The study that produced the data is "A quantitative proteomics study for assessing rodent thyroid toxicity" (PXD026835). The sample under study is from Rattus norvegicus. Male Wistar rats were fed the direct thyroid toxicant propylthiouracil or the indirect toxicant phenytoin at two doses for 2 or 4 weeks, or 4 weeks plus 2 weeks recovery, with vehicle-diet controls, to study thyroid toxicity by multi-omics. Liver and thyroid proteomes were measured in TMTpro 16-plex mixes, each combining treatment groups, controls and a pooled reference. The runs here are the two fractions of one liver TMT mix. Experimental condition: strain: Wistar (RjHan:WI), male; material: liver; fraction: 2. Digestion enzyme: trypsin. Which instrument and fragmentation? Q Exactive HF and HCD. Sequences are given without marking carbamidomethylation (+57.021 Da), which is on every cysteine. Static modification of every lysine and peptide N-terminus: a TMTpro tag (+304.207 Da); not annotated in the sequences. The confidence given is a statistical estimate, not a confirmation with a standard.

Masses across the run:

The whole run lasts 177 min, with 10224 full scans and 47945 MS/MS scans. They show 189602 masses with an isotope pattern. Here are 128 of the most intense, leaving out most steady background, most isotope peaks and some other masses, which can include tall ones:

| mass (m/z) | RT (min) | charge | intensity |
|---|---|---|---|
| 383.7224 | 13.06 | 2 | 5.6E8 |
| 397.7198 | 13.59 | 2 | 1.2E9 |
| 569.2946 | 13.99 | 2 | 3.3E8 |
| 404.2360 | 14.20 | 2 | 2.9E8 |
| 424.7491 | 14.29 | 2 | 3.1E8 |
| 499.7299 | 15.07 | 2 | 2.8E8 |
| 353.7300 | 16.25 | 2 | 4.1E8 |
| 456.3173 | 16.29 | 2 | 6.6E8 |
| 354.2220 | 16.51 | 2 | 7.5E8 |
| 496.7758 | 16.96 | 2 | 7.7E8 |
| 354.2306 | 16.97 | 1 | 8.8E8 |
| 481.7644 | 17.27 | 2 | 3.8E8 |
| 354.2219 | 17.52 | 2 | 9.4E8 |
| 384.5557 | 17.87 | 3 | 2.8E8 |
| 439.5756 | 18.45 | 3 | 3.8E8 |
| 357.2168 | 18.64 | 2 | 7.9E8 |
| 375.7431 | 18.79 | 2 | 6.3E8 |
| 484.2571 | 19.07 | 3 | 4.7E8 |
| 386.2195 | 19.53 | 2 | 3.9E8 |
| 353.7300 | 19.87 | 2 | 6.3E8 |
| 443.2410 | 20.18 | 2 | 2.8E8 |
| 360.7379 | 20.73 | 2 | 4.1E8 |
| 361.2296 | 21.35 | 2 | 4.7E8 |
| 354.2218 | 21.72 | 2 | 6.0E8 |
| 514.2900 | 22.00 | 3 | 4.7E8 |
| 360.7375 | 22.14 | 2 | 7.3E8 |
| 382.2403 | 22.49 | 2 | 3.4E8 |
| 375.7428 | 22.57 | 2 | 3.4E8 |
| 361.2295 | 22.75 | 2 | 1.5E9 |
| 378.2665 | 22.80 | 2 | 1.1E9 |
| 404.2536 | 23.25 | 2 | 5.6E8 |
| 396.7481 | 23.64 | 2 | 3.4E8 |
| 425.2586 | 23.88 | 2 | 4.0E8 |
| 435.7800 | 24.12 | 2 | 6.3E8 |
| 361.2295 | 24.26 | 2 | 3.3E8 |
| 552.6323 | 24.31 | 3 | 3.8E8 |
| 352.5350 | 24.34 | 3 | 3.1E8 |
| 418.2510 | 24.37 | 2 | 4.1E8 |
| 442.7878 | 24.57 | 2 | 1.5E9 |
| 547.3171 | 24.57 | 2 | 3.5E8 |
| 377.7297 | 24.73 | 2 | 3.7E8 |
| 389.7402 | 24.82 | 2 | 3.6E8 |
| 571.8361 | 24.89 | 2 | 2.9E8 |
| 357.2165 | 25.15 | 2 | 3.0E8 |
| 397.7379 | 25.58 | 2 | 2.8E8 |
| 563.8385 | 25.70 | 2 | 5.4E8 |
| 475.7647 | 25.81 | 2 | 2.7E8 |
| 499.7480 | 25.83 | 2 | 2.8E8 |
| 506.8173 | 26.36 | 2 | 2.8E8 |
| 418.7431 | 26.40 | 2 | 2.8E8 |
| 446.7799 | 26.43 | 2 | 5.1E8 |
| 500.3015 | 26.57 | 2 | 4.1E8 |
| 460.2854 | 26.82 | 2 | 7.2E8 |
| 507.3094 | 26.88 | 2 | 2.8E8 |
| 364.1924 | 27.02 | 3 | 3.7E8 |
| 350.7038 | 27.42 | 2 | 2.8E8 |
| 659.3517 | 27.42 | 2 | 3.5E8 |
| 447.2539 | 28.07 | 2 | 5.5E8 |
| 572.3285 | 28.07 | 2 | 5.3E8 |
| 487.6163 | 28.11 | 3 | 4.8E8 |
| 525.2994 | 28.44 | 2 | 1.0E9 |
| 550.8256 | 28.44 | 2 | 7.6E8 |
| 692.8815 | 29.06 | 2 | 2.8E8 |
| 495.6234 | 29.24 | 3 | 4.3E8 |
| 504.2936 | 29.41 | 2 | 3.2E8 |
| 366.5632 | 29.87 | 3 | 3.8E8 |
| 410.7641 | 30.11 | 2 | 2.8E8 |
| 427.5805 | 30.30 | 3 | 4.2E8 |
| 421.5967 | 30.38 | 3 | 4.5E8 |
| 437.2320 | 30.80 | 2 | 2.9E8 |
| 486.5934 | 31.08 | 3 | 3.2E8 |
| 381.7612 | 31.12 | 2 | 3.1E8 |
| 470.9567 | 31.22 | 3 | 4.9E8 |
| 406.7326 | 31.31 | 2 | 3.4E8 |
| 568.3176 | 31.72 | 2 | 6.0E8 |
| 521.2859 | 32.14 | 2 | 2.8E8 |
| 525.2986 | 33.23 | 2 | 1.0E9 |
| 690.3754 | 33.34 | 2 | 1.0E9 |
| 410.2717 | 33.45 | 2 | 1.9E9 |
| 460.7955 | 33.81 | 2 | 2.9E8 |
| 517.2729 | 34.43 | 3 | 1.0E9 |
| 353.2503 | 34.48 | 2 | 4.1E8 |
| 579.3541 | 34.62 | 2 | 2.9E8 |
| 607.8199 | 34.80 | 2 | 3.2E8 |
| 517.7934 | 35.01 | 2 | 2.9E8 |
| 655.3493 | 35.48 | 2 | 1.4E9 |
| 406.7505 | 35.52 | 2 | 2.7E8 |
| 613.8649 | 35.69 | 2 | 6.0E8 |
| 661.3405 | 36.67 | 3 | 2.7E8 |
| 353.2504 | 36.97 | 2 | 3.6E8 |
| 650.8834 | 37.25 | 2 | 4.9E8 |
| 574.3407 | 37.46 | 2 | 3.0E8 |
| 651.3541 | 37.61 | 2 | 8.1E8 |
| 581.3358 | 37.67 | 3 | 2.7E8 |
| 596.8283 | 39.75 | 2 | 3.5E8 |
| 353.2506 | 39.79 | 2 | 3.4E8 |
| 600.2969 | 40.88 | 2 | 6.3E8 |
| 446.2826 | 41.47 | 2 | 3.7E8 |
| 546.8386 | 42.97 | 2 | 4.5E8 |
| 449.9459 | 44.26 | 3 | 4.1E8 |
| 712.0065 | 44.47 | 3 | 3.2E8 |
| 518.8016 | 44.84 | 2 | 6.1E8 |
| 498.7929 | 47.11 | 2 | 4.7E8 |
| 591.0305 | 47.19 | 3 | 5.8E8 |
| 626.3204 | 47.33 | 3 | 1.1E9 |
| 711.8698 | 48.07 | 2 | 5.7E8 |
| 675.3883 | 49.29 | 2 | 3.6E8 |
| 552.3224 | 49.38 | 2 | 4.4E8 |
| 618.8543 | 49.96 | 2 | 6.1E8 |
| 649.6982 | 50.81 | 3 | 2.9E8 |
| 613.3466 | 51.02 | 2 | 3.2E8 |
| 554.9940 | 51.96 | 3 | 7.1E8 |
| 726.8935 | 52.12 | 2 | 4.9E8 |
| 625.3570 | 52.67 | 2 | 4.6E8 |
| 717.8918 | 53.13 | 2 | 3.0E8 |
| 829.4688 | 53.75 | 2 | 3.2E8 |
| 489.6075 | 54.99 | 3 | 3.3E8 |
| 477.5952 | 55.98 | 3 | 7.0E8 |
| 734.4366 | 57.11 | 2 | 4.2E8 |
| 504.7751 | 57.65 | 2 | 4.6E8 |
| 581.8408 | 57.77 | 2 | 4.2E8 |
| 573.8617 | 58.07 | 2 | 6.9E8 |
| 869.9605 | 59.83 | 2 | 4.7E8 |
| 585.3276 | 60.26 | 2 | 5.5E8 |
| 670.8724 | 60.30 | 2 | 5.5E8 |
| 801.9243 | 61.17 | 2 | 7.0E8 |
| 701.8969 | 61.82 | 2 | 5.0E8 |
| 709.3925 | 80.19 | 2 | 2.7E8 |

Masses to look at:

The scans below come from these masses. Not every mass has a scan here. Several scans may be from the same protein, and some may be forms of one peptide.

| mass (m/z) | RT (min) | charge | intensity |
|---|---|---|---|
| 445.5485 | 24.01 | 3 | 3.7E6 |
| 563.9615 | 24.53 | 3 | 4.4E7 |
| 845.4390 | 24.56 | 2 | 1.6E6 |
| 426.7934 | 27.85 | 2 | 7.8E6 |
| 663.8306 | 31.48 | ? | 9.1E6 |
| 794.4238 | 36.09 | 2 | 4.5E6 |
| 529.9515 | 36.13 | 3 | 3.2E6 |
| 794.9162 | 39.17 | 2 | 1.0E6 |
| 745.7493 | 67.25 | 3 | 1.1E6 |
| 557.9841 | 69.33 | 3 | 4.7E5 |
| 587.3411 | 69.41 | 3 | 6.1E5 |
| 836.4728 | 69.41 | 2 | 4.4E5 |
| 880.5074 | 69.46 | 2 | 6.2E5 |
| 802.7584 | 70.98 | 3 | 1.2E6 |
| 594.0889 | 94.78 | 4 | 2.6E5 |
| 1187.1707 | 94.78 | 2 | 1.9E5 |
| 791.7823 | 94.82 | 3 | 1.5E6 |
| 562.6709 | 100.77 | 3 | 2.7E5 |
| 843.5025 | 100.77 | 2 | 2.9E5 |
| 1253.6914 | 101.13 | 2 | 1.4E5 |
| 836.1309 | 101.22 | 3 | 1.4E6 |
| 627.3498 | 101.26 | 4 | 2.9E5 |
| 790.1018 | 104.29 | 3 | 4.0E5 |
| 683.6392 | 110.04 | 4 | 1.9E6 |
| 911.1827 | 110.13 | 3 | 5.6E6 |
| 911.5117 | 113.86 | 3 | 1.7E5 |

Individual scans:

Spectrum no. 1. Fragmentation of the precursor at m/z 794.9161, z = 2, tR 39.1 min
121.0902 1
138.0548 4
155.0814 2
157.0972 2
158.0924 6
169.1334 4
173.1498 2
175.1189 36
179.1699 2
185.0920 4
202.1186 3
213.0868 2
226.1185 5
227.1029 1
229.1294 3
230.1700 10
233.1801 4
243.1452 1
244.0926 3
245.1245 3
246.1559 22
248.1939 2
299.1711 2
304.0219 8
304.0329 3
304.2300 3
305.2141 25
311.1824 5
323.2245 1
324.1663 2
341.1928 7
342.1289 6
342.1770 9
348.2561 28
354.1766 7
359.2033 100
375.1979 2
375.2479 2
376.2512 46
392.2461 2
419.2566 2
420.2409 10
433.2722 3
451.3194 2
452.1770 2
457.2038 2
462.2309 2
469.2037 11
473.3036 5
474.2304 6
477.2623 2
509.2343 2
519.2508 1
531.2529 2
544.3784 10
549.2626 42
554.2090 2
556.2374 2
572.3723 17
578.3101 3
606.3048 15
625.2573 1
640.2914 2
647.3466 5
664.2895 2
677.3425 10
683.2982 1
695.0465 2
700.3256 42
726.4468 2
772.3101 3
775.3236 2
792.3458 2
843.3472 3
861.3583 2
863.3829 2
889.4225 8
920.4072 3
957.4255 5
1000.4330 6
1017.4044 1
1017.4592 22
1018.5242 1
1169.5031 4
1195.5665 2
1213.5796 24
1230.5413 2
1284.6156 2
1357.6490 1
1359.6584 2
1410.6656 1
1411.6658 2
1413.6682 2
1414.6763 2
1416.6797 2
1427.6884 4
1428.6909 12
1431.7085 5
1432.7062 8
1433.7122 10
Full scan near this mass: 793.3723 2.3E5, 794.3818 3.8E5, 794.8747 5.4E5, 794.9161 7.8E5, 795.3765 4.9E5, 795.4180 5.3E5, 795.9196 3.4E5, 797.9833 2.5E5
First choice: APVPGAQN[+0.9840]SSEAR (prob. 0.99)
Protein: Stomatin-like protein 2, mitochondrial (Stoml2, Q4FZT0)
Fragment assignments:
158.0924 y1-NH3
175.1189 y1
226.1185 internal PGA
229.1294 y2-NH3
246.1559 y2
305.2141 whole tag
348.2561 a1
354.1766 internal PGAQ
375.1979 y3
376.2512 b1
462.2309 y4
469.2037 internal PGAQN[+0.9840]
473.3036 b2
509.2343 y10²⁺
531.2529 y5-H2O
544.3784 a3
549.2626 y5
556.2374 internal PGAQN[+0.9840]S
572.3723 b3
664.2895 y6
726.4468 b5
775.3236 y7-NH3
792.3458 y7
863.3829 y8
920.4072 y9
1000.4330 y10-NH3
1017.4592 y10
1195.5665 y12-H2O
1213.5796 y12

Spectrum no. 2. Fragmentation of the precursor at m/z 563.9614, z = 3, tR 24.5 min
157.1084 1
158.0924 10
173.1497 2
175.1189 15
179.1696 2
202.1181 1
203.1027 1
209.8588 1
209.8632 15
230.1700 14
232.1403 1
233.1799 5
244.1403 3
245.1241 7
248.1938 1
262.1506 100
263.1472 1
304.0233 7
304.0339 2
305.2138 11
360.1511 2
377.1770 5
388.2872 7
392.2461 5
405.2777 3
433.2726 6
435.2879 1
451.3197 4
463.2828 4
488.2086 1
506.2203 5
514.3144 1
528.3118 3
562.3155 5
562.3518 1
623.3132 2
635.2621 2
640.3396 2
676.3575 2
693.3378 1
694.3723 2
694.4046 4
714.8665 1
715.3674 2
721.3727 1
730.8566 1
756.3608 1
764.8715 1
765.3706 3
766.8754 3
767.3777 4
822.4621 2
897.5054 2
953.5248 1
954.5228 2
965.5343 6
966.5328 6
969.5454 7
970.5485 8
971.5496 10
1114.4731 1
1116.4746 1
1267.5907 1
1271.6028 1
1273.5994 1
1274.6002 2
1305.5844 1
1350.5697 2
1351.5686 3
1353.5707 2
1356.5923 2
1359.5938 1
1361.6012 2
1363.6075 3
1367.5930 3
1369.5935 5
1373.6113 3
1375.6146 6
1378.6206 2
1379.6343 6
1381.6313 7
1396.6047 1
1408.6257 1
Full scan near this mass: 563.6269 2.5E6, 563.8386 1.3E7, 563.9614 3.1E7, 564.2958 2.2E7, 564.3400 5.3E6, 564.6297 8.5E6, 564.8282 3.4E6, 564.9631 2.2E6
First choice: SACKEEDSR (prob. 0.99)
Protein: a variant or close relative of Alpha-1-inhibitor 3 (A1i3, P14046)
Fragment assignments:
157.1084 y1-H2O
158.0924 y1-NH3
175.1189 y1
244.1403 y2-H2O
245.1241 y2-NH3
262.1506 y2
305.2138 whole tag
360.1511 y3-NH3
377.1770 y3
392.2461 b1
435.2879 a2
463.2828 b2
488.2086 y4-H2O
506.2203 y4
528.3118 b4²⁺
562.3518 internal KE
623.3132 b3
635.2621 y5
714.8665 b7²⁺
715.3674 b7²⁺ isotope

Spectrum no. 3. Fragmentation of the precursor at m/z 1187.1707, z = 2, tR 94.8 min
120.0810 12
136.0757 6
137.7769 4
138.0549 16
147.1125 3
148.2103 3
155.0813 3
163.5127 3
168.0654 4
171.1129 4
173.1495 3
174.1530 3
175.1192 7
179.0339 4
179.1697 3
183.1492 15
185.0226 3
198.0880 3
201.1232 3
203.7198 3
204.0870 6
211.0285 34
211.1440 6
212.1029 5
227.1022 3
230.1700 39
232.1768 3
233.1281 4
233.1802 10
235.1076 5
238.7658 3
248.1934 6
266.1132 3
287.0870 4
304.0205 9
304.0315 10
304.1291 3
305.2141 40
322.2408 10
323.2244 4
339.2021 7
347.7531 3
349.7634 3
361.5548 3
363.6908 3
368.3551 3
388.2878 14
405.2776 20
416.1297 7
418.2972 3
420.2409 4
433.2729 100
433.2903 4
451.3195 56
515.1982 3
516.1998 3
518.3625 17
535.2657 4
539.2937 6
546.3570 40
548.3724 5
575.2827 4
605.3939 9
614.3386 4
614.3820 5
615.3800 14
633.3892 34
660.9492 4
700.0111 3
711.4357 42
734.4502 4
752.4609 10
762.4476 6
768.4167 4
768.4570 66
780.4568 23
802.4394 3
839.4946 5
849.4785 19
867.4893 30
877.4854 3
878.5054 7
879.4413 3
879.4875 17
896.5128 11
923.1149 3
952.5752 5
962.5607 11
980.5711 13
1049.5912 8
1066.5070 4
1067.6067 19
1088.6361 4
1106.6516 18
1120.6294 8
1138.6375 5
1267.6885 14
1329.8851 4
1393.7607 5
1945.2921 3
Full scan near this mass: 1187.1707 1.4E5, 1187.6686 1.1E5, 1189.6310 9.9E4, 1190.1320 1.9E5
First choice: QLSFSLSAEPIQGPYK (prob. 0.99)
Protein: Alpha-1-inhibitor 3 (A1i3, P14046) (or a close relative)
Fragment assignments:
120.0810 F immonium
136.0757 Y immonium
155.0813 internal GP
183.1492 internal PI-CO
201.1232 internal LS
211.1440 internal PI
227.1022 internal EP
235.1076 internal SF
305.2141 whole tag
339.2021 internal PIQ
405.2776 a1
433.2729 b1
451.3195 y1
518.3625 a2
546.3570 b2
605.3939 a3
614.3820 y2
615.3800 b3-H2O
633.3892 b3
711.4357 y3
752.4609 a4
762.4476 b4-H2O
768.4570 y4
780.4568 b4
839.4946 a5
849.4785 b5-H2O
867.4893 b5
879.4875 y5-NH3
896.5128 y5
952.5752 a6
962.5607 b6-H2O
980.5711 b6
1049.5912 b7-H2O
1067.6067 b7
1106.6516 y7
1120.6294 b8-H2O
1138.6375 b8
1267.6885 b9
1393.7607 y10

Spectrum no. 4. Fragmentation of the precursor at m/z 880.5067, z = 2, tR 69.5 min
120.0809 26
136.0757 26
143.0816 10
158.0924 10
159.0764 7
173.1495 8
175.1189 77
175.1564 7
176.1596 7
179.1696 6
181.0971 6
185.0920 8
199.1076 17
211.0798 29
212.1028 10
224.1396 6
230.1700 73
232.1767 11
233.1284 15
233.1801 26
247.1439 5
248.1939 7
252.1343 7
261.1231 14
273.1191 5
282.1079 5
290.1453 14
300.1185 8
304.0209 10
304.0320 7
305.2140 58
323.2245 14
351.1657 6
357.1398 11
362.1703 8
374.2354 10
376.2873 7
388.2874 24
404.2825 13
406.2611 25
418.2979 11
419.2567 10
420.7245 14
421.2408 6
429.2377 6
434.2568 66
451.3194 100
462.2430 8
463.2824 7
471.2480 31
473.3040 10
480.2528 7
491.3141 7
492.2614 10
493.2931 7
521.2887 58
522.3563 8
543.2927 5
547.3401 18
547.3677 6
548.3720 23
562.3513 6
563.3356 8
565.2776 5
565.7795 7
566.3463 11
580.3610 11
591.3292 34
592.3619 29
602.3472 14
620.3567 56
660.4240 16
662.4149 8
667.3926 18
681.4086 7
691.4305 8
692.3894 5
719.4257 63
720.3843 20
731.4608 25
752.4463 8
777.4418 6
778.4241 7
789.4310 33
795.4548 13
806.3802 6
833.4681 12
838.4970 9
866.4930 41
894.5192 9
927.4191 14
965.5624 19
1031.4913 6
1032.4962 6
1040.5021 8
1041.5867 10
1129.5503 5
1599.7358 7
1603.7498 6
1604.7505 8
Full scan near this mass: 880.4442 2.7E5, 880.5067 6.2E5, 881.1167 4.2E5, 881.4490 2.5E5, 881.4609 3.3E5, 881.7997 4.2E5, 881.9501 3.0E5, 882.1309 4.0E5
First choice: ESVVFVQTDK (prob. 0.99)
Protein: Alpha-1-inhibitor 3 (A1i3, P14046) (or a close relative)
Fragment assignments:
120.0809 F immonium
305.2140 whole tag
406.2611 a1
434.2568 b1
451.3194 y1
493.2931 a2
521.2887 b2
566.3463 y2
592.3619 a3
602.3472 b3-H2O
620.3567 b3
667.3926 y3
691.4305 a4
719.4257 b4
777.4418 y4-H2O
778.4241 y4-NH3
795.4548 y4
838.4970 a5
866.4930 b5
894.5192 y5
965.5624 b6
1041.5867 y6

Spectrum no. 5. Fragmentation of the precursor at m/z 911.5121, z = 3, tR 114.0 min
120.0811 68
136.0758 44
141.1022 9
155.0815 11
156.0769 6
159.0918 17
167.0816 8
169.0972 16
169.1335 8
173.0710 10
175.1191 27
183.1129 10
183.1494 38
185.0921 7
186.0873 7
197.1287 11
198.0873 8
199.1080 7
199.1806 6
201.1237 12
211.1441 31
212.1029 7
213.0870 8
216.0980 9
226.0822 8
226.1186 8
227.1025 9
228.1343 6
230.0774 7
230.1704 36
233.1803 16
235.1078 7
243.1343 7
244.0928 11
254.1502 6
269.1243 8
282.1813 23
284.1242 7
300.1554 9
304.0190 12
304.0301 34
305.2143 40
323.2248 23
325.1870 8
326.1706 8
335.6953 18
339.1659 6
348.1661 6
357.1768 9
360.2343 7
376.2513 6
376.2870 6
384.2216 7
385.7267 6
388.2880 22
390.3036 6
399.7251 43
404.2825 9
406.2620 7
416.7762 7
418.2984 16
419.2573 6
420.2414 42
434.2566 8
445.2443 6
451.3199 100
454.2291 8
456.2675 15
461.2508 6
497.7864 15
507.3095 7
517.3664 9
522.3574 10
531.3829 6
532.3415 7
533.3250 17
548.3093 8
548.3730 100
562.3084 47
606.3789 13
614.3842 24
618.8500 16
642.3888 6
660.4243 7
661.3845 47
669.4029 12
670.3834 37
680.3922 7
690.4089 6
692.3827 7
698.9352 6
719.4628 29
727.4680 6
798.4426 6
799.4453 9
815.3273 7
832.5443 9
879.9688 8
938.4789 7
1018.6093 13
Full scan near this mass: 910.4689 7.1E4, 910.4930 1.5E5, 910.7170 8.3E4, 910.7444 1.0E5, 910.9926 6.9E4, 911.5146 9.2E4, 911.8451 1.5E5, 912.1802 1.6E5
First choice: N[+0.9840]LHPLNELFPLAYIEDPK (prob. 0.99)
Protein: Alpha-1-inhibitor 3 (A1i3, P14046) (or a close relative)
Fragment assignments:
120.0811 F immonium
136.0758 Y immonium
282.1813 internal PLA
305.2143 whole tag
325.1870 internal PLN
335.6953 b3²⁺
339.1659 internal LNE-H2O
357.1768 internal LNE
384.2216 b4²⁺
420.2414 b1
445.2443 internal PLAY
451.3199 y1
454.2291 internal PLNE
497.7864 b6²⁺
533.3250 b2
548.3730 y2
562.3084 b7²⁺
618.8500 b8²⁺
642.3888 a3
670.3834 b3
692.3827 b9²⁺

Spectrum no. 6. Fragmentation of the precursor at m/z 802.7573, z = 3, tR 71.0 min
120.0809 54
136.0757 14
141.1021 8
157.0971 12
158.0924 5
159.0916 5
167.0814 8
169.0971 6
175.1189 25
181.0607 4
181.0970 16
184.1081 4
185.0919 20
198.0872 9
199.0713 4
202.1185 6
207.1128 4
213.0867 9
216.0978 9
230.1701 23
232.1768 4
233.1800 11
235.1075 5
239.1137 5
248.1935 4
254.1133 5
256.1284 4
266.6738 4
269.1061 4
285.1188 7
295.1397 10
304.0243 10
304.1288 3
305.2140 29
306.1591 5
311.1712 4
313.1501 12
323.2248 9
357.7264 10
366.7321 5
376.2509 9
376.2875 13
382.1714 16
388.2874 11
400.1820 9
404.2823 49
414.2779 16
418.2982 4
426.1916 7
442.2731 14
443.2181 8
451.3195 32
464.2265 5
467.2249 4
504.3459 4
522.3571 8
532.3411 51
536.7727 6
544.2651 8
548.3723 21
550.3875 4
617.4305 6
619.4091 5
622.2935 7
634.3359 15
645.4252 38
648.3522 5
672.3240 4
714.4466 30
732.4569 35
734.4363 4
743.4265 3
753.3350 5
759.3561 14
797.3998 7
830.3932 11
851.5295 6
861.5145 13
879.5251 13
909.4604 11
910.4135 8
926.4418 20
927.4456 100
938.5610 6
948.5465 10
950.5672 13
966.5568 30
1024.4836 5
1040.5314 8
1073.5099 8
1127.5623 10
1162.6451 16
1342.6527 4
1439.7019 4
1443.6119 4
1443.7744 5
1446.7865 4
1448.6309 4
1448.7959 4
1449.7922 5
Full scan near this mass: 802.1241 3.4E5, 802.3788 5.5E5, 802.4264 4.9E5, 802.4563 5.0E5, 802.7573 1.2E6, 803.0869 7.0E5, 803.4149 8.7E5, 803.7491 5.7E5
First choice: VQLSFSPSQSLPASQTHMR via the M+1 peak (prob. 0.99)
Protein: a variant or close relative of Alpha-1-inhibitor 3 (A1i3, P14046)
Fragment assignments:
120.0809 F immonium
141.1021 internal PA-CO
157.0971 internal SP-CO
158.0924 y1-NH3
167.0814 internal SP-H2O
169.0971 internal PA
175.1189 y1
185.0919 internal SP
198.0872 internal SQ-H2O
207.1128 internal SF-CO
216.0978 internal SQ
235.1075 internal SF
239.1137 internal TH
256.1284 internal PAS
269.1061 internal HM
295.1397 internal PSQ-H2O
305.2140 whole tag
306.1591 y2
313.1501 internal PSQ
376.2875 a1
400.1820 internal SPSQ
404.2823 b1
426.1916 y3-NH3
443.2181 y3
464.2265 y8²⁺
504.3459 a2
532.3411 b2
544.2651 y4
617.4305 a3
622.2935 internal PASQTH
645.4252 b3
672.3240 y5
714.4466 b4-H2O
732.4569 b4
759.3561 y6
830.3932 y7
851.5295 a5
861.5145 b5-H2O
879.5251 b5
910.4135 y8-NH3
927.4456 y8
938.5610 a6
948.5465 b6-H2O
966.5568 b6
1040.5314 y9
1127.5623 y10
1342.6527 y12
1439.7019 y13

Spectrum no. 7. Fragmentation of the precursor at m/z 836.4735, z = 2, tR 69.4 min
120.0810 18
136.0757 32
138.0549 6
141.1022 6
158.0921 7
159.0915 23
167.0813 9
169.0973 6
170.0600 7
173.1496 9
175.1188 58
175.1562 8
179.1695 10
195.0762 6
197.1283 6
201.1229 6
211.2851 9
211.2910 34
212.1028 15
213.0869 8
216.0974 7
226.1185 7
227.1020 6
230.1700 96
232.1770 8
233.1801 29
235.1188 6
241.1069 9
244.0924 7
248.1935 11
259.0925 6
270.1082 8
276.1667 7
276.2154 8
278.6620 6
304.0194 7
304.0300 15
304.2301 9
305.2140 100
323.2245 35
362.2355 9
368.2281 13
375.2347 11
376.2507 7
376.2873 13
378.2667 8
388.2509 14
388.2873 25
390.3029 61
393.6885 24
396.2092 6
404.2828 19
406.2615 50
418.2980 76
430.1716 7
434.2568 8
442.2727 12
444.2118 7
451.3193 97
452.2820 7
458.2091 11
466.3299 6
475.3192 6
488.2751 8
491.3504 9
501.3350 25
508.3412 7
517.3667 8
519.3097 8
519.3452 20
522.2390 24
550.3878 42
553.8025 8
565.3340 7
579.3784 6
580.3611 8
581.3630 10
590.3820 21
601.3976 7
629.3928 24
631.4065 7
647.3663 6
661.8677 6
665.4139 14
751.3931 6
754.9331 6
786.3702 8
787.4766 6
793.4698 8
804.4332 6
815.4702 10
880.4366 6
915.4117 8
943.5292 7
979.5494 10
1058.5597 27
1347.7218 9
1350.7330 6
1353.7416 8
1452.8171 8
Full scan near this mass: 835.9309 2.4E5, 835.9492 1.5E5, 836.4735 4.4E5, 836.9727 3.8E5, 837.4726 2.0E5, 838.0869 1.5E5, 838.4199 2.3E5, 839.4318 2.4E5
First choice: IM[+15.9949]QWQDVK (prob. 0.99)
Protein: Alpha-1-inhibitor 3 (A1i3, P14046) (or a close relative)
Fragment assignments:
159.0915 W immonium
305.2140 whole tag
390.3029 a1
418.2980 b1
430.1716 internal WQD
451.3193 y1
501.3350 b2-CH4SO
550.3878 y2
565.3340 b2
629.3928 b3-CH4SO
665.4139 y3
793.4698 y4
815.4702 b4-CH4SO
943.5292 b5-CH4SO
979.5494 y5
1058.5597 b6-CH4SO

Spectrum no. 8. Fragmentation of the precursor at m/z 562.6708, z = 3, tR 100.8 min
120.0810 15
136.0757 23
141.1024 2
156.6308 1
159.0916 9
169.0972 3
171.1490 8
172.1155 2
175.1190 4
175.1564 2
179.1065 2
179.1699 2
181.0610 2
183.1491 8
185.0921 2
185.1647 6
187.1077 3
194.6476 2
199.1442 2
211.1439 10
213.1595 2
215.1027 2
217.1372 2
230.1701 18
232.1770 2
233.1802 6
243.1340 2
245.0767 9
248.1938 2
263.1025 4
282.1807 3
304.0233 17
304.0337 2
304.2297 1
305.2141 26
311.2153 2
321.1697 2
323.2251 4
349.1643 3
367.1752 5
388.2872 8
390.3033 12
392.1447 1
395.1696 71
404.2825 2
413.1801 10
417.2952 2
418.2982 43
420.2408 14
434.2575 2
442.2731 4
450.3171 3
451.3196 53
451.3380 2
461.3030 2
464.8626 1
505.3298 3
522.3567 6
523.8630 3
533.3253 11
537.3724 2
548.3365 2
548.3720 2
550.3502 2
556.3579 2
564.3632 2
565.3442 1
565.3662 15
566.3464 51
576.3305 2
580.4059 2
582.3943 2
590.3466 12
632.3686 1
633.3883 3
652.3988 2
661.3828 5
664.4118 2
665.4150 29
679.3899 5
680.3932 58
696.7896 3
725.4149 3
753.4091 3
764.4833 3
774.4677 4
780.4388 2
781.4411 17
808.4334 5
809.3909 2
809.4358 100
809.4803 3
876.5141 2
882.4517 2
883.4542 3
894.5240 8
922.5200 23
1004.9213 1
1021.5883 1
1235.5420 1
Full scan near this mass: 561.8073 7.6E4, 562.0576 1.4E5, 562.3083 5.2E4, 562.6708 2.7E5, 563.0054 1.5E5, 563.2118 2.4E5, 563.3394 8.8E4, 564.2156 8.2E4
First choice: LFDELVVDK (prob. 0.99)
Protein: Alpha-1-inhibitor 3 (A1i3, P14046) (or a close relative)
Fragment assignments:
120.0810 F immonium
171.1490 internal VV-CO
185.1647 internal LV-CO
187.1077 internal VD-CO
199.1442 internal VV
213.1595 internal LV
215.1027 internal VD
243.1340 internal EL
245.0767 internal DE
263.1025 internal FD
305.2141 whole tag
390.3033 a1
392.1447 internal FDE
418.2982 b1
451.3196 y1
537.3724 a2
548.3365 y2-H2O
565.3662 b2
566.3464 y2
652.3988 a3
665.4150 y3
680.3932 b3
764.4833 y4
781.4411 a4
809.4358 b4
894.5240 a5
922.5200 b5
1021.5883 b6

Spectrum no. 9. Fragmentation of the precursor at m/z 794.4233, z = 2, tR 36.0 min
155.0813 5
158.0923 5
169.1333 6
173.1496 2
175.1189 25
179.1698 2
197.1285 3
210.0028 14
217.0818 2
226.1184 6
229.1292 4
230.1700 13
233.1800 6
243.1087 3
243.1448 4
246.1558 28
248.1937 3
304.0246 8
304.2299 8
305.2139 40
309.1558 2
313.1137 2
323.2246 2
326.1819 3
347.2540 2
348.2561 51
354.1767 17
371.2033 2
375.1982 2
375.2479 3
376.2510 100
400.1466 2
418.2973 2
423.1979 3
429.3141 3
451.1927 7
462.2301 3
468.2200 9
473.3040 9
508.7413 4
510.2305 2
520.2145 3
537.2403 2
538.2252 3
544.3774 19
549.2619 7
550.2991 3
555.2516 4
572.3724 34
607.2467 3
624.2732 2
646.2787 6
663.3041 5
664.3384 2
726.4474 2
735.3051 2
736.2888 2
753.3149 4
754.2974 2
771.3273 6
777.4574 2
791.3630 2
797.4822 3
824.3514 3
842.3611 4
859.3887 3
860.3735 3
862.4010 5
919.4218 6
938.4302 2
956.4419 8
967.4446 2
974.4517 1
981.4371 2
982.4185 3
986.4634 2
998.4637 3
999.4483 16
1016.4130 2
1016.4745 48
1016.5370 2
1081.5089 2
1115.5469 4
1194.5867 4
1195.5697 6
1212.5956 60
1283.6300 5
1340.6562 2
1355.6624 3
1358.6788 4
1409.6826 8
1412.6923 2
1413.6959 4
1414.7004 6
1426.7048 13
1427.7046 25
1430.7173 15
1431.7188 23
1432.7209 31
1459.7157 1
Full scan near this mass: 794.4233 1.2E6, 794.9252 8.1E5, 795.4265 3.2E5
Relative to scan 1, the neutral mass is about 0.99 Da lighter. Shared peaks include scan 1's b2, b3, b5, y1, y2, y3, y4 and y5. Shifted by that mass: scan 1's y6 to 663.3041, y7 to 791.3630, y8 to 862.4010, y9 to 919.4218, y10 to 1016.4745.
First choice: APVPGAQNSSEAR (prob. 0.99)
Protein: Stomatin-like protein 2, mitochondrial (Stoml2, Q4FZT0)
Fragment assignments:
155.0813 internal PG
158.0923 y1-NH3
169.1333 internal PV-CO
175.1189 y1
197.1285 internal PV
217.0818 internal SE
226.1184 internal PGA
229.1292 y2-NH3
243.1087 internal QN
246.1558 y2
305.2139 whole tag
348.2561 a1
354.1767 internal PGAQ
375.1982 y3
376.2510 b1
462.2301 y4
468.2200 internal PGAQN
473.3040 b2
508.7413 y10²⁺
544.3774 a3
549.2619 y5
550.2991 internal PVPGAQ
555.2516 internal PGAQNS
572.3724 b3
646.2787 y6-NH3
663.3041 y6
726.4474 b5
791.3630 y7
797.4822 b6
862.4010 y8
919.4218 y9
998.4637 y10-H2O
999.4483 y10-NH3
1016.4745 y10
1115.5469 y11
1194.5867 y12-H2O
1195.5697 y12-NH3
1212.5956 y12

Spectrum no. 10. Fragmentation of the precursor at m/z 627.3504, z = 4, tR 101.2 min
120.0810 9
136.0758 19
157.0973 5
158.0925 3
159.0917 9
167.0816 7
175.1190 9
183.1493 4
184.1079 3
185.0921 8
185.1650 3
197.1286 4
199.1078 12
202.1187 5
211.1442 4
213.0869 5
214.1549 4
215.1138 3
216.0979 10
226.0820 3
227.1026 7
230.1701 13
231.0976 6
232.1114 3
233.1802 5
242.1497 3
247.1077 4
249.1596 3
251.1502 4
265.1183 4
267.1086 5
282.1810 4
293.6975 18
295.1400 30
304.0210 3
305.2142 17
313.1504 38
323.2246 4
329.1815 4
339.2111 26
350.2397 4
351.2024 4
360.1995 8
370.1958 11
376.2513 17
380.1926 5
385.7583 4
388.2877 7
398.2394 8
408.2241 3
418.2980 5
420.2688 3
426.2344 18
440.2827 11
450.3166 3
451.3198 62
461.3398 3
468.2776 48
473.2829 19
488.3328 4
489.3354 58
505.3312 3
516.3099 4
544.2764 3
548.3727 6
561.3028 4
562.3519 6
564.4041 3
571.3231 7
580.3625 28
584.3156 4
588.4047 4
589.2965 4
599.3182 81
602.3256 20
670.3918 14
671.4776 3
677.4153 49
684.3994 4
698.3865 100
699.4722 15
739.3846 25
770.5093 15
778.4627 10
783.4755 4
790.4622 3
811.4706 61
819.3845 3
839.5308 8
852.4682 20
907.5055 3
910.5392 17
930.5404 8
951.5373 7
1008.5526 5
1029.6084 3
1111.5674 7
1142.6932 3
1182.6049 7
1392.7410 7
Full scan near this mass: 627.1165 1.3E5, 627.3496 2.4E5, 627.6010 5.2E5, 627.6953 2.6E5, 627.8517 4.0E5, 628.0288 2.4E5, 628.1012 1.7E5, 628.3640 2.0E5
First choice: YMVLVPSQLYTETPEK (prob. 0.99)
Protein: Alpha-1-inhibitor 3 (A1i3, P14046) (or a close relative)
Fragment assignments:
136.0758 Y immonium
157.0973 internal PS-CO
167.0816 internal PS-H2O
185.0921 internal PS
197.1286 internal VP
199.1078 internal TP
213.0869 internal TE-H2O
214.1549 internal QL-CO
216.0979 internal SQ
227.1026 internal PE
231.0976 internal TE
242.1497 internal QL
247.1077 internal YT-H2O
265.1183 internal YT
295.1400 internal PSQ-H2O
305.2142 whole tag
313.1504 internal PSQ
329.1815 internal SQL
339.2111 y3²⁺
426.2344 internal PSQL
440.2827 a1
451.3198 y1
468.2776 b1
562.3519 y2-H2O
571.3231 a2
580.3625 y2
589.2965 internal PSQLY
599.3182 b2
670.3918 a3
677.4153 y3
698.3865 b3
778.4627 y4
783.4755 a4
811.4706 b4
907.5055 y5
910.5392 b5
1008.5526 y6
Probably co-isolated: ALPLACVLHELGAGR, 3+, precursor 627.70. Ions: y1 175.1190, y4 360.1995, y5 473.2829, b2 489.3354, y6 602.3256, b4 699.4722, y7 739.3846, b5 770.5093, y8 852.4682, b6 930.5404, y9 951.5373, b7 1029.6084, y10 1111.5674, b8 1142.6932, y11 1182.6049, y13 1392.7410

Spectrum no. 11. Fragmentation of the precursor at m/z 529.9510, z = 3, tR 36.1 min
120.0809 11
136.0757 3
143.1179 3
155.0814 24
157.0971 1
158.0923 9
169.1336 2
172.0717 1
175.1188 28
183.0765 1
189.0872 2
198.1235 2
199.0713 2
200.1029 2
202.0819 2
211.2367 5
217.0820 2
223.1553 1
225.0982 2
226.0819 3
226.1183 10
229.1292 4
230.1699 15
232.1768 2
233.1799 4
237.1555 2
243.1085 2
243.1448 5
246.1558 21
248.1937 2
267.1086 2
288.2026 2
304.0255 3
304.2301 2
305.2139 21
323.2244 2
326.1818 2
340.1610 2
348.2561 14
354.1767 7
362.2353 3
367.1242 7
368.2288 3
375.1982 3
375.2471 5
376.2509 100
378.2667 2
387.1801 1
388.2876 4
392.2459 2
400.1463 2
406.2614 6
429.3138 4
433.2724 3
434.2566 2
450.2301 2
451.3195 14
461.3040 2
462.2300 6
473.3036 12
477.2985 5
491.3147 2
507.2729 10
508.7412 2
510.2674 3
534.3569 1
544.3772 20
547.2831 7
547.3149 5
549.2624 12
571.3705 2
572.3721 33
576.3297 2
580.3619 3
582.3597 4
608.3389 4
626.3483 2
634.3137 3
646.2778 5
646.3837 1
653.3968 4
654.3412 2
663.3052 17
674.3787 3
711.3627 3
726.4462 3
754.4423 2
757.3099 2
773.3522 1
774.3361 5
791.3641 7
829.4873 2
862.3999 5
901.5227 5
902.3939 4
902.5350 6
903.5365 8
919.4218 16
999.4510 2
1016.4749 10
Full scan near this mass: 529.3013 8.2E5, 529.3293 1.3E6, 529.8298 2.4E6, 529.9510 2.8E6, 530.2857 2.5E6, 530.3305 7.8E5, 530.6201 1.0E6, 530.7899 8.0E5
The same neutral mass as scan 9, in a different charge state and at about the same time. Recurring here: scan 9's y4, y5, y6, y7, y8, y9, y10 and y10²⁺.
First choice: APVPGAQNSSEAR (prob. 0.99)
Protein: Stomatin-like protein 2, mitochondrial (Stoml2, Q4FZT0)
Fragment assignments:
155.0814 internal PG
158.0923 y1-NH3
175.1188 y1
189.0872 internal SE-CO
199.0713 internal SE-H2O
200.1029 internal AQ
202.0819 internal NS
217.0820 internal SE
226.1183 internal PGA
229.1292 y2-NH3
243.1085 internal QN
246.1558 y2
305.2139 whole tag
348.2561 a1
354.1767 internal PGAQ
375.1982 y3
376.2509 b1
387.1801 y7-H2O²⁺
462.2300 y4
473.3036 b2
508.7412 y10²⁺
544.3772 a3
549.2624 y5
572.3721 b3
646.2778 y6-NH3
663.3052 y6
726.4462 b5
773.3522 y7-H2O
774.3361 y7-NH3
791.3641 y7
862.3999 y8
902.3939 y9-NH3
919.4218 y9
999.4510 y10-NH3
1016.4749 y10

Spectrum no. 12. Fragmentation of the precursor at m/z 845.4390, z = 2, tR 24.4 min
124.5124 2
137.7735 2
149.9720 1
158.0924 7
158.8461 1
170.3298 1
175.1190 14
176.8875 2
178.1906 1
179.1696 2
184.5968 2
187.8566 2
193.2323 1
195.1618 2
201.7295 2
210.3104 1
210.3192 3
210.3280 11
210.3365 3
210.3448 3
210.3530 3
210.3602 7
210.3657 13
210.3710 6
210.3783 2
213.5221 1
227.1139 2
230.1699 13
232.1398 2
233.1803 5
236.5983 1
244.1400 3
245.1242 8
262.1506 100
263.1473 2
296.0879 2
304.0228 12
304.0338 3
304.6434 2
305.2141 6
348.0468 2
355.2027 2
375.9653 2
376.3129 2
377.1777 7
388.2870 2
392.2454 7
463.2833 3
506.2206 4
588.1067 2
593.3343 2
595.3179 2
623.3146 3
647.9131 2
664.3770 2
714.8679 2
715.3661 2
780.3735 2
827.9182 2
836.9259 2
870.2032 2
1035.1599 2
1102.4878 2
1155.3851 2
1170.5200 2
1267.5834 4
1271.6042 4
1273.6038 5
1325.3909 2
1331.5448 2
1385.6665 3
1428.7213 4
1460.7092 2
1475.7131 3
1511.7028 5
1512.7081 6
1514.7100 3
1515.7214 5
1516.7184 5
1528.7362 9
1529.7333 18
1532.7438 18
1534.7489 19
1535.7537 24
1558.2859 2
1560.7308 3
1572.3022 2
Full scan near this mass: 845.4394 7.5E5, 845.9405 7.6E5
Same neutral mass as scan 2, in a different charge state and at about the same time. Shared peaks include that scan's b1, b2, b3, b7²⁺, y1, y2, y3 and y4.
First choice: SACKEEDSR (prob. 0.99)
Protein: a variant or close relative of Alpha-1-inhibitor 3 (A1i3, P14046)
Fragment assignments:
158.0924 y1-NH3
175.1190 y1
244.1400 y2-H2O
245.1242 y2-NH3
262.1506 y2
305.2141 whole tag
377.1777 y3
392.2454 b1
463.2833 b2
506.2206 y4
595.3179 a3
623.3146 b3
664.3770 internal ACK
714.8679 b7²⁺
715.3661 b7²⁺ isotope
836.9259 prec-NH3²⁺
1428.7213 b7

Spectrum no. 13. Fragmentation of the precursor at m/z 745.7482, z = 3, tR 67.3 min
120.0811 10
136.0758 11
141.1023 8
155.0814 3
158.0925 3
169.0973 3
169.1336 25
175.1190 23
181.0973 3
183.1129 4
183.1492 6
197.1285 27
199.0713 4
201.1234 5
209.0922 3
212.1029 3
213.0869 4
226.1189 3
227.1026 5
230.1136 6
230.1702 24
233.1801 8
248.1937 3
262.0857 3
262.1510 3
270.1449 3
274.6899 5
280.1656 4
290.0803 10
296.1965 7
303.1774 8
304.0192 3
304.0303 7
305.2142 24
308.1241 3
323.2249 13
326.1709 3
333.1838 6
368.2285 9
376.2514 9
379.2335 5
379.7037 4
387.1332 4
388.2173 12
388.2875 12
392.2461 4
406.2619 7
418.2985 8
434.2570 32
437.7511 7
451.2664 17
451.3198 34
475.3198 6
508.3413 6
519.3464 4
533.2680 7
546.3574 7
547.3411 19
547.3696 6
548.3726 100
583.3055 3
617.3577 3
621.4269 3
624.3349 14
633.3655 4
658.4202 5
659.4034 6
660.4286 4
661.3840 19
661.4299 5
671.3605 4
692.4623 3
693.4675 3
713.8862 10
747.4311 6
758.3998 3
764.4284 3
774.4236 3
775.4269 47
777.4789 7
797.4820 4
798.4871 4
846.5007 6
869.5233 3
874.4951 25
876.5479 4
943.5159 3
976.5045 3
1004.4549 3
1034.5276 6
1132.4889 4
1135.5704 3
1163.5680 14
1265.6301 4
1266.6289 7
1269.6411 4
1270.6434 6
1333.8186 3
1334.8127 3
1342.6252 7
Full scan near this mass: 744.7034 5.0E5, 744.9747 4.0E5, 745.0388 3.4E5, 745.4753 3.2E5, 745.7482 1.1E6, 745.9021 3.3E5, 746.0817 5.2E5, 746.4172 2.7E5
First choice: ELNNVCEPVVTQPK (prob. 0.99)
Protein: Heat shock protein 105 kDa (Hsph1, Q66HA8)
Fragment assignments:
274.6899 y2²⁺
296.1965 internal PVV
305.2142 whole tag
326.1709 internal EPV
387.1332 internal CEP
406.2619 a1
434.2570 b1
451.3198 y1
519.3464 a2
547.3411 b2
548.3726 y2
658.4202 y3-H2O
659.4034 y3-NH3
661.3840 b3
747.4311 a4
758.3998 b4-NH3
775.4269 b4
777.4789 y4
846.5007 a5
874.4951 b5
876.5479 y5
1034.5276 b6
1135.5704 a7
1163.5680 b7

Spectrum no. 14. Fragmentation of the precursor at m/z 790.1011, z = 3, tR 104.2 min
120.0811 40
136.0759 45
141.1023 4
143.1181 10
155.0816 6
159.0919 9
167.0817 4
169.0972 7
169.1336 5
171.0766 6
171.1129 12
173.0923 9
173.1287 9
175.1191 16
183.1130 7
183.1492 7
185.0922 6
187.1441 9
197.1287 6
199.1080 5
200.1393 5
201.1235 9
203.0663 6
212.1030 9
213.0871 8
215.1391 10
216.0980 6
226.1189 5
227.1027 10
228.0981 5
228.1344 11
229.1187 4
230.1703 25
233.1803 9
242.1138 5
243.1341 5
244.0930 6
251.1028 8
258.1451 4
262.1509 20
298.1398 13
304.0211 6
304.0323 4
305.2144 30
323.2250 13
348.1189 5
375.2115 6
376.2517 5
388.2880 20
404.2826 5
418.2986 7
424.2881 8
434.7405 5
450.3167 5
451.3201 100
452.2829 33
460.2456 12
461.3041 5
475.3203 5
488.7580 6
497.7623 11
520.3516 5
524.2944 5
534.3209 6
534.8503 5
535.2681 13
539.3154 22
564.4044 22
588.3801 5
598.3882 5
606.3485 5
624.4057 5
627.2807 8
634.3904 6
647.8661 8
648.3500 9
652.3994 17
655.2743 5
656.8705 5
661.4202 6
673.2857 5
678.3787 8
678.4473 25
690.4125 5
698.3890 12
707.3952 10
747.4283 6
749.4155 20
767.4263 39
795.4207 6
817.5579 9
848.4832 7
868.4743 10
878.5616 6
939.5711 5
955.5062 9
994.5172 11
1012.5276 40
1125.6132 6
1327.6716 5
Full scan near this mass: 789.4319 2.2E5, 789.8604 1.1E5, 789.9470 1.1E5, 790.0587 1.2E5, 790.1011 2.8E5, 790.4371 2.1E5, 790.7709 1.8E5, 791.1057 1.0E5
First choice: FSIDTSGISDYSLNIK (prob. 0.99)
Protein: a variant or close relative of Alpha-1-inhibitor 3 (A1i3, P14046)
Fragment assignments:
120.0811 F immonium
136.0759 Y immonium
143.1181 internal GI-CO
171.1129 internal GI
173.1287 internal SI-CO
183.1130 internal SI-H2O
200.1393 internal LN-CO
201.1235 internal SI
203.0663 internal SD
228.1344 internal LN
229.1187 internal ID
251.1028 internal YS
258.1451 internal SGI
305.2144 whole tag
424.2881 a1
451.3201 y1
452.2829 b1
539.3154 b2
564.4044 y2
624.4057 a3
634.3904 b3-H2O
652.3994 b3
661.4202 y3-NH3
678.4473 y3
698.3890 y10-H2O²⁺
707.3952 y10²⁺
749.4155 b4-H2O
767.4263 b4
868.4743 b5
878.5616 y5
955.5062 b6
994.5172 b7-H2O
1012.5276 b7
1125.6132 b8
1327.6716 b10

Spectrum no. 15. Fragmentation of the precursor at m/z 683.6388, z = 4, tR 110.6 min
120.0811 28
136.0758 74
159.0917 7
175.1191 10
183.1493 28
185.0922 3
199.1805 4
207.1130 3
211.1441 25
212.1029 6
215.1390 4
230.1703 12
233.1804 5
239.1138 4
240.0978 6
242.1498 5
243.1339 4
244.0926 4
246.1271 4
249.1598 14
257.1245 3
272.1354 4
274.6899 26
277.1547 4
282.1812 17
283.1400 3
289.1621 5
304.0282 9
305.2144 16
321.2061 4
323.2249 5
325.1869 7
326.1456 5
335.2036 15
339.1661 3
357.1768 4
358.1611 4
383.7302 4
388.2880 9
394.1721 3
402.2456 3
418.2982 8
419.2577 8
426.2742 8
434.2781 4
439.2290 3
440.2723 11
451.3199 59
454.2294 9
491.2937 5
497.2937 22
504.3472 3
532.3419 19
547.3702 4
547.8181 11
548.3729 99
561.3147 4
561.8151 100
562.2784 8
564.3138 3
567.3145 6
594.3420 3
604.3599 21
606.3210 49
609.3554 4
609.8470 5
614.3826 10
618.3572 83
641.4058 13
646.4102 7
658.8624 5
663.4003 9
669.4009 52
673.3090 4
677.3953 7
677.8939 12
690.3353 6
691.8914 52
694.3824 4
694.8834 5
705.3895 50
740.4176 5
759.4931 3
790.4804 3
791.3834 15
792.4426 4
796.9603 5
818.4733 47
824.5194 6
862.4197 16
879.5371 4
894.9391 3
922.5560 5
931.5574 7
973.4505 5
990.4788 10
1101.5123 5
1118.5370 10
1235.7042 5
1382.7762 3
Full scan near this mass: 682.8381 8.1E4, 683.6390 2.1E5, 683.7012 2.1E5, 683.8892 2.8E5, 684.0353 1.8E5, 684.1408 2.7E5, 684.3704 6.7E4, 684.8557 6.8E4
Relative to scan 5, this peptide measures about 0.99 Da lighter. Recurring here: scan 5's y1 and y2. Shifted by that mass, divided by the ion's charge: scan 5's b1 to 419.2577, b2 to 532.3419, b3 to 669.4009, b3²⁺ to 335.2036, b4²⁺ to 383.7302.
First choice: NLHPLNELFPLAYIEDPK (prob. 0.99)
Protein: Alpha-1-inhibitor 3 (A1i3, P14046) (or a close relative)
Fragment assignments:
120.0811 F immonium
136.0758 Y immonium
183.1493 internal PL-CO
211.1441 internal PL
215.1390 internal EL-CO
243.1339 internal EL
244.0926 internal NE
249.1598 internal YI-CO
274.6899 y2²⁺
277.1547 internal YI
282.1812 internal PLA
305.2144 whole tag
325.1869 internal PLN
335.2036 b3²⁺
339.1661 internal LNE-H2O
357.1768 internal LNE
358.1611 internal IED
383.7302 b4²⁺
419.2577 b1
440.2723 b5²⁺
451.3199 y1
454.2294 internal PLNE
497.2937 b6²⁺
504.3472 a2
532.3419 b2
548.3729 y2
561.3147 y7-H2O²⁺
561.8151 b7²⁺
567.3145 internal PLNEL
609.3554 b8-H2O²⁺
609.8470 b8-NH3²⁺
618.3572 b8²⁺
641.4058 a3
663.4003 y3
669.4009 b3
691.8914 b9²⁺
740.4176 b10²⁺
792.4426 y4
796.9603 b11²⁺
879.5371 b5
1235.7042 b8
1382.7762 b9

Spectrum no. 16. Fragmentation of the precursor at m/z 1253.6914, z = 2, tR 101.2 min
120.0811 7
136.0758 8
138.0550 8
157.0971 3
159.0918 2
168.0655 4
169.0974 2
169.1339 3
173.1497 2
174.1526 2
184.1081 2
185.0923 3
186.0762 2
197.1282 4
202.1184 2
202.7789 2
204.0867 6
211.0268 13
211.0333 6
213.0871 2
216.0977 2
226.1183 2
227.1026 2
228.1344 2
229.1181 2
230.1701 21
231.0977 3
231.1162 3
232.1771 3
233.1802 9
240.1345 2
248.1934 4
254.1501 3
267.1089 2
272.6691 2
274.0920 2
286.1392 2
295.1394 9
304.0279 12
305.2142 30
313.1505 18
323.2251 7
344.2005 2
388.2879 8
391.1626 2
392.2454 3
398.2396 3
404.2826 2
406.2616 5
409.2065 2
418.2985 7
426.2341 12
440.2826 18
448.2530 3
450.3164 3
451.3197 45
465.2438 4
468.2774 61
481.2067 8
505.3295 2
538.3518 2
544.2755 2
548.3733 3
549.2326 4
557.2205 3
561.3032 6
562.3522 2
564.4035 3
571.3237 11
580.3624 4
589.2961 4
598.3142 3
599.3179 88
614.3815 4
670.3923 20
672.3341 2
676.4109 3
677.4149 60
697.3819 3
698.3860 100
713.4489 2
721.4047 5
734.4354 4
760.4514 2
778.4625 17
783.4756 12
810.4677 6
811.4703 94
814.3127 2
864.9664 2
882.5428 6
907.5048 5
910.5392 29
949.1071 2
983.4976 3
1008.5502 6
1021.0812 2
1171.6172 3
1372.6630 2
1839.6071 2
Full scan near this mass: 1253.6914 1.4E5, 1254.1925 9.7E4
The same neutral mass as scan 10, at another charge and at about the same time. The peaks in common include scan 10's b4, b5, y1, y2, y3, y4, y5 and y6.
First choice: YMVLVPSQLYTETPEK (prob. 0.99)
Protein: Alpha-1-inhibitor 3 (A1i3, P14046) (or a close relative)
Fragment assignments:
136.0758 Y immonium
157.0971 internal PS-CO
169.1339 internal VP-CO
185.0923 internal PS
197.1282 internal VP
213.0871 internal TE-H2O
216.0977 internal SQ
227.1026 internal PE
231.0977 internal TE
231.1162 internal MV
295.1394 internal PSQ-H2O
305.2142 whole tag
313.1505 internal PSQ
344.2005 internal MVL
426.2341 internal PSQL
440.2826 a1
451.3197 y1
468.2774 b1
562.3522 y2-H2O
571.3237 a2
580.3624 y2
589.2961 internal PSQLY
599.3179 b2
670.3923 a3
677.4149 y3
698.3860 b3
760.4514 y4-H2O
778.4625 y4
783.4756 a4
811.4703 b4
882.5428 a5
907.5048 y5
910.5392 b5
1008.5502 y6
1171.6172 y7

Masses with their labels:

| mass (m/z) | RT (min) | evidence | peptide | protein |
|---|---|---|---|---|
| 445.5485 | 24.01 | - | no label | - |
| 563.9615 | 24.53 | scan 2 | SACKEEDSR | a variant or close relative of A1i3 |
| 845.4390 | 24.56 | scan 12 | SACKEEDSR | a variant or close relative of A1i3 |
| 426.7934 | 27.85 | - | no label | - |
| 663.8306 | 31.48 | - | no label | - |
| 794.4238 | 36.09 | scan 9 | APVPGAQNSSEAR | Stoml2 |
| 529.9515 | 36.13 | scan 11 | APVPGAQNSSEAR | Stoml2 |
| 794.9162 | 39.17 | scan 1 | APVPGAQN[+0.9840]SSEAR | Stoml2 |
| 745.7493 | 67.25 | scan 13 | ELNNVCEPVVTQPK | Hsph1 |
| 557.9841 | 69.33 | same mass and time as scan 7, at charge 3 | IM[+15.9949]QWQDVK | A1i3 (or a close relative) |
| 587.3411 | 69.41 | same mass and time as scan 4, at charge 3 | ESVVFVQTDK | A1i3 (or a close relative) |
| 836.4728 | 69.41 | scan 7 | IM[+15.9949]QWQDVK | A1i3 (or a close relative) |
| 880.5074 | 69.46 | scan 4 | ESVVFVQTDK | A1i3 (or a close relative) |
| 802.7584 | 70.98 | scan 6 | VQLSFSPSQSLPASQTHMR via the M+1 peak | a variant or close relative of A1i3 |
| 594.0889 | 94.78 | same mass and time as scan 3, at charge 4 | QLSFSLSAEPIQGPYK | A1i3 (or a close relative) |
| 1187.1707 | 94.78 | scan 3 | QLSFSLSAEPIQGPYK | A1i3 (or a close relative) |
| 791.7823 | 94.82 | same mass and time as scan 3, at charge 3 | QLSFSLSAEPIQGPYK | A1i3 (or a close relative) |
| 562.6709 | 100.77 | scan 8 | LFDELVVDK | A1i3 (or a close relative) |
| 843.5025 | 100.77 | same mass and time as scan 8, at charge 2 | LFDELVVDK | A1i3 (or a close relative) |
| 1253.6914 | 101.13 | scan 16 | YMVLVPSQLYTETPEK | A1i3 (or a close relative) |
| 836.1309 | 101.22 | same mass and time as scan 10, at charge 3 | YMVLVPSQLYTETPEK | A1i3 (or a close relative) |
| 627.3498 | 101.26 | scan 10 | YMVLVPSQLYTETPEK | A1i3 (or a close relative) |
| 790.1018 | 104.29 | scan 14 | FSIDTSGISDYSLNIK | a variant or close relative of A1i3 |
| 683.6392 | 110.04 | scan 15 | NLHPLNELFPLAYIEDPK | A1i3 (or a close relative) |
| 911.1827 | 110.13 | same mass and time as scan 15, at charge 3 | NLHPLNELFPLAYIEDPK | A1i3 (or a close relative) |
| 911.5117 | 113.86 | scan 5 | N[+0.9840]LHPLNELFPLAYIEDPK | A1i3 (or a close relative) |

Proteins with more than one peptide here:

- Scans 2, 3, 4, 5, 6, 7, 8, 10, 12, 14, 15 and 16: 9 peptides of Alpha-1-inhibitor 3 (A1i3, P14046) or of its close relatives.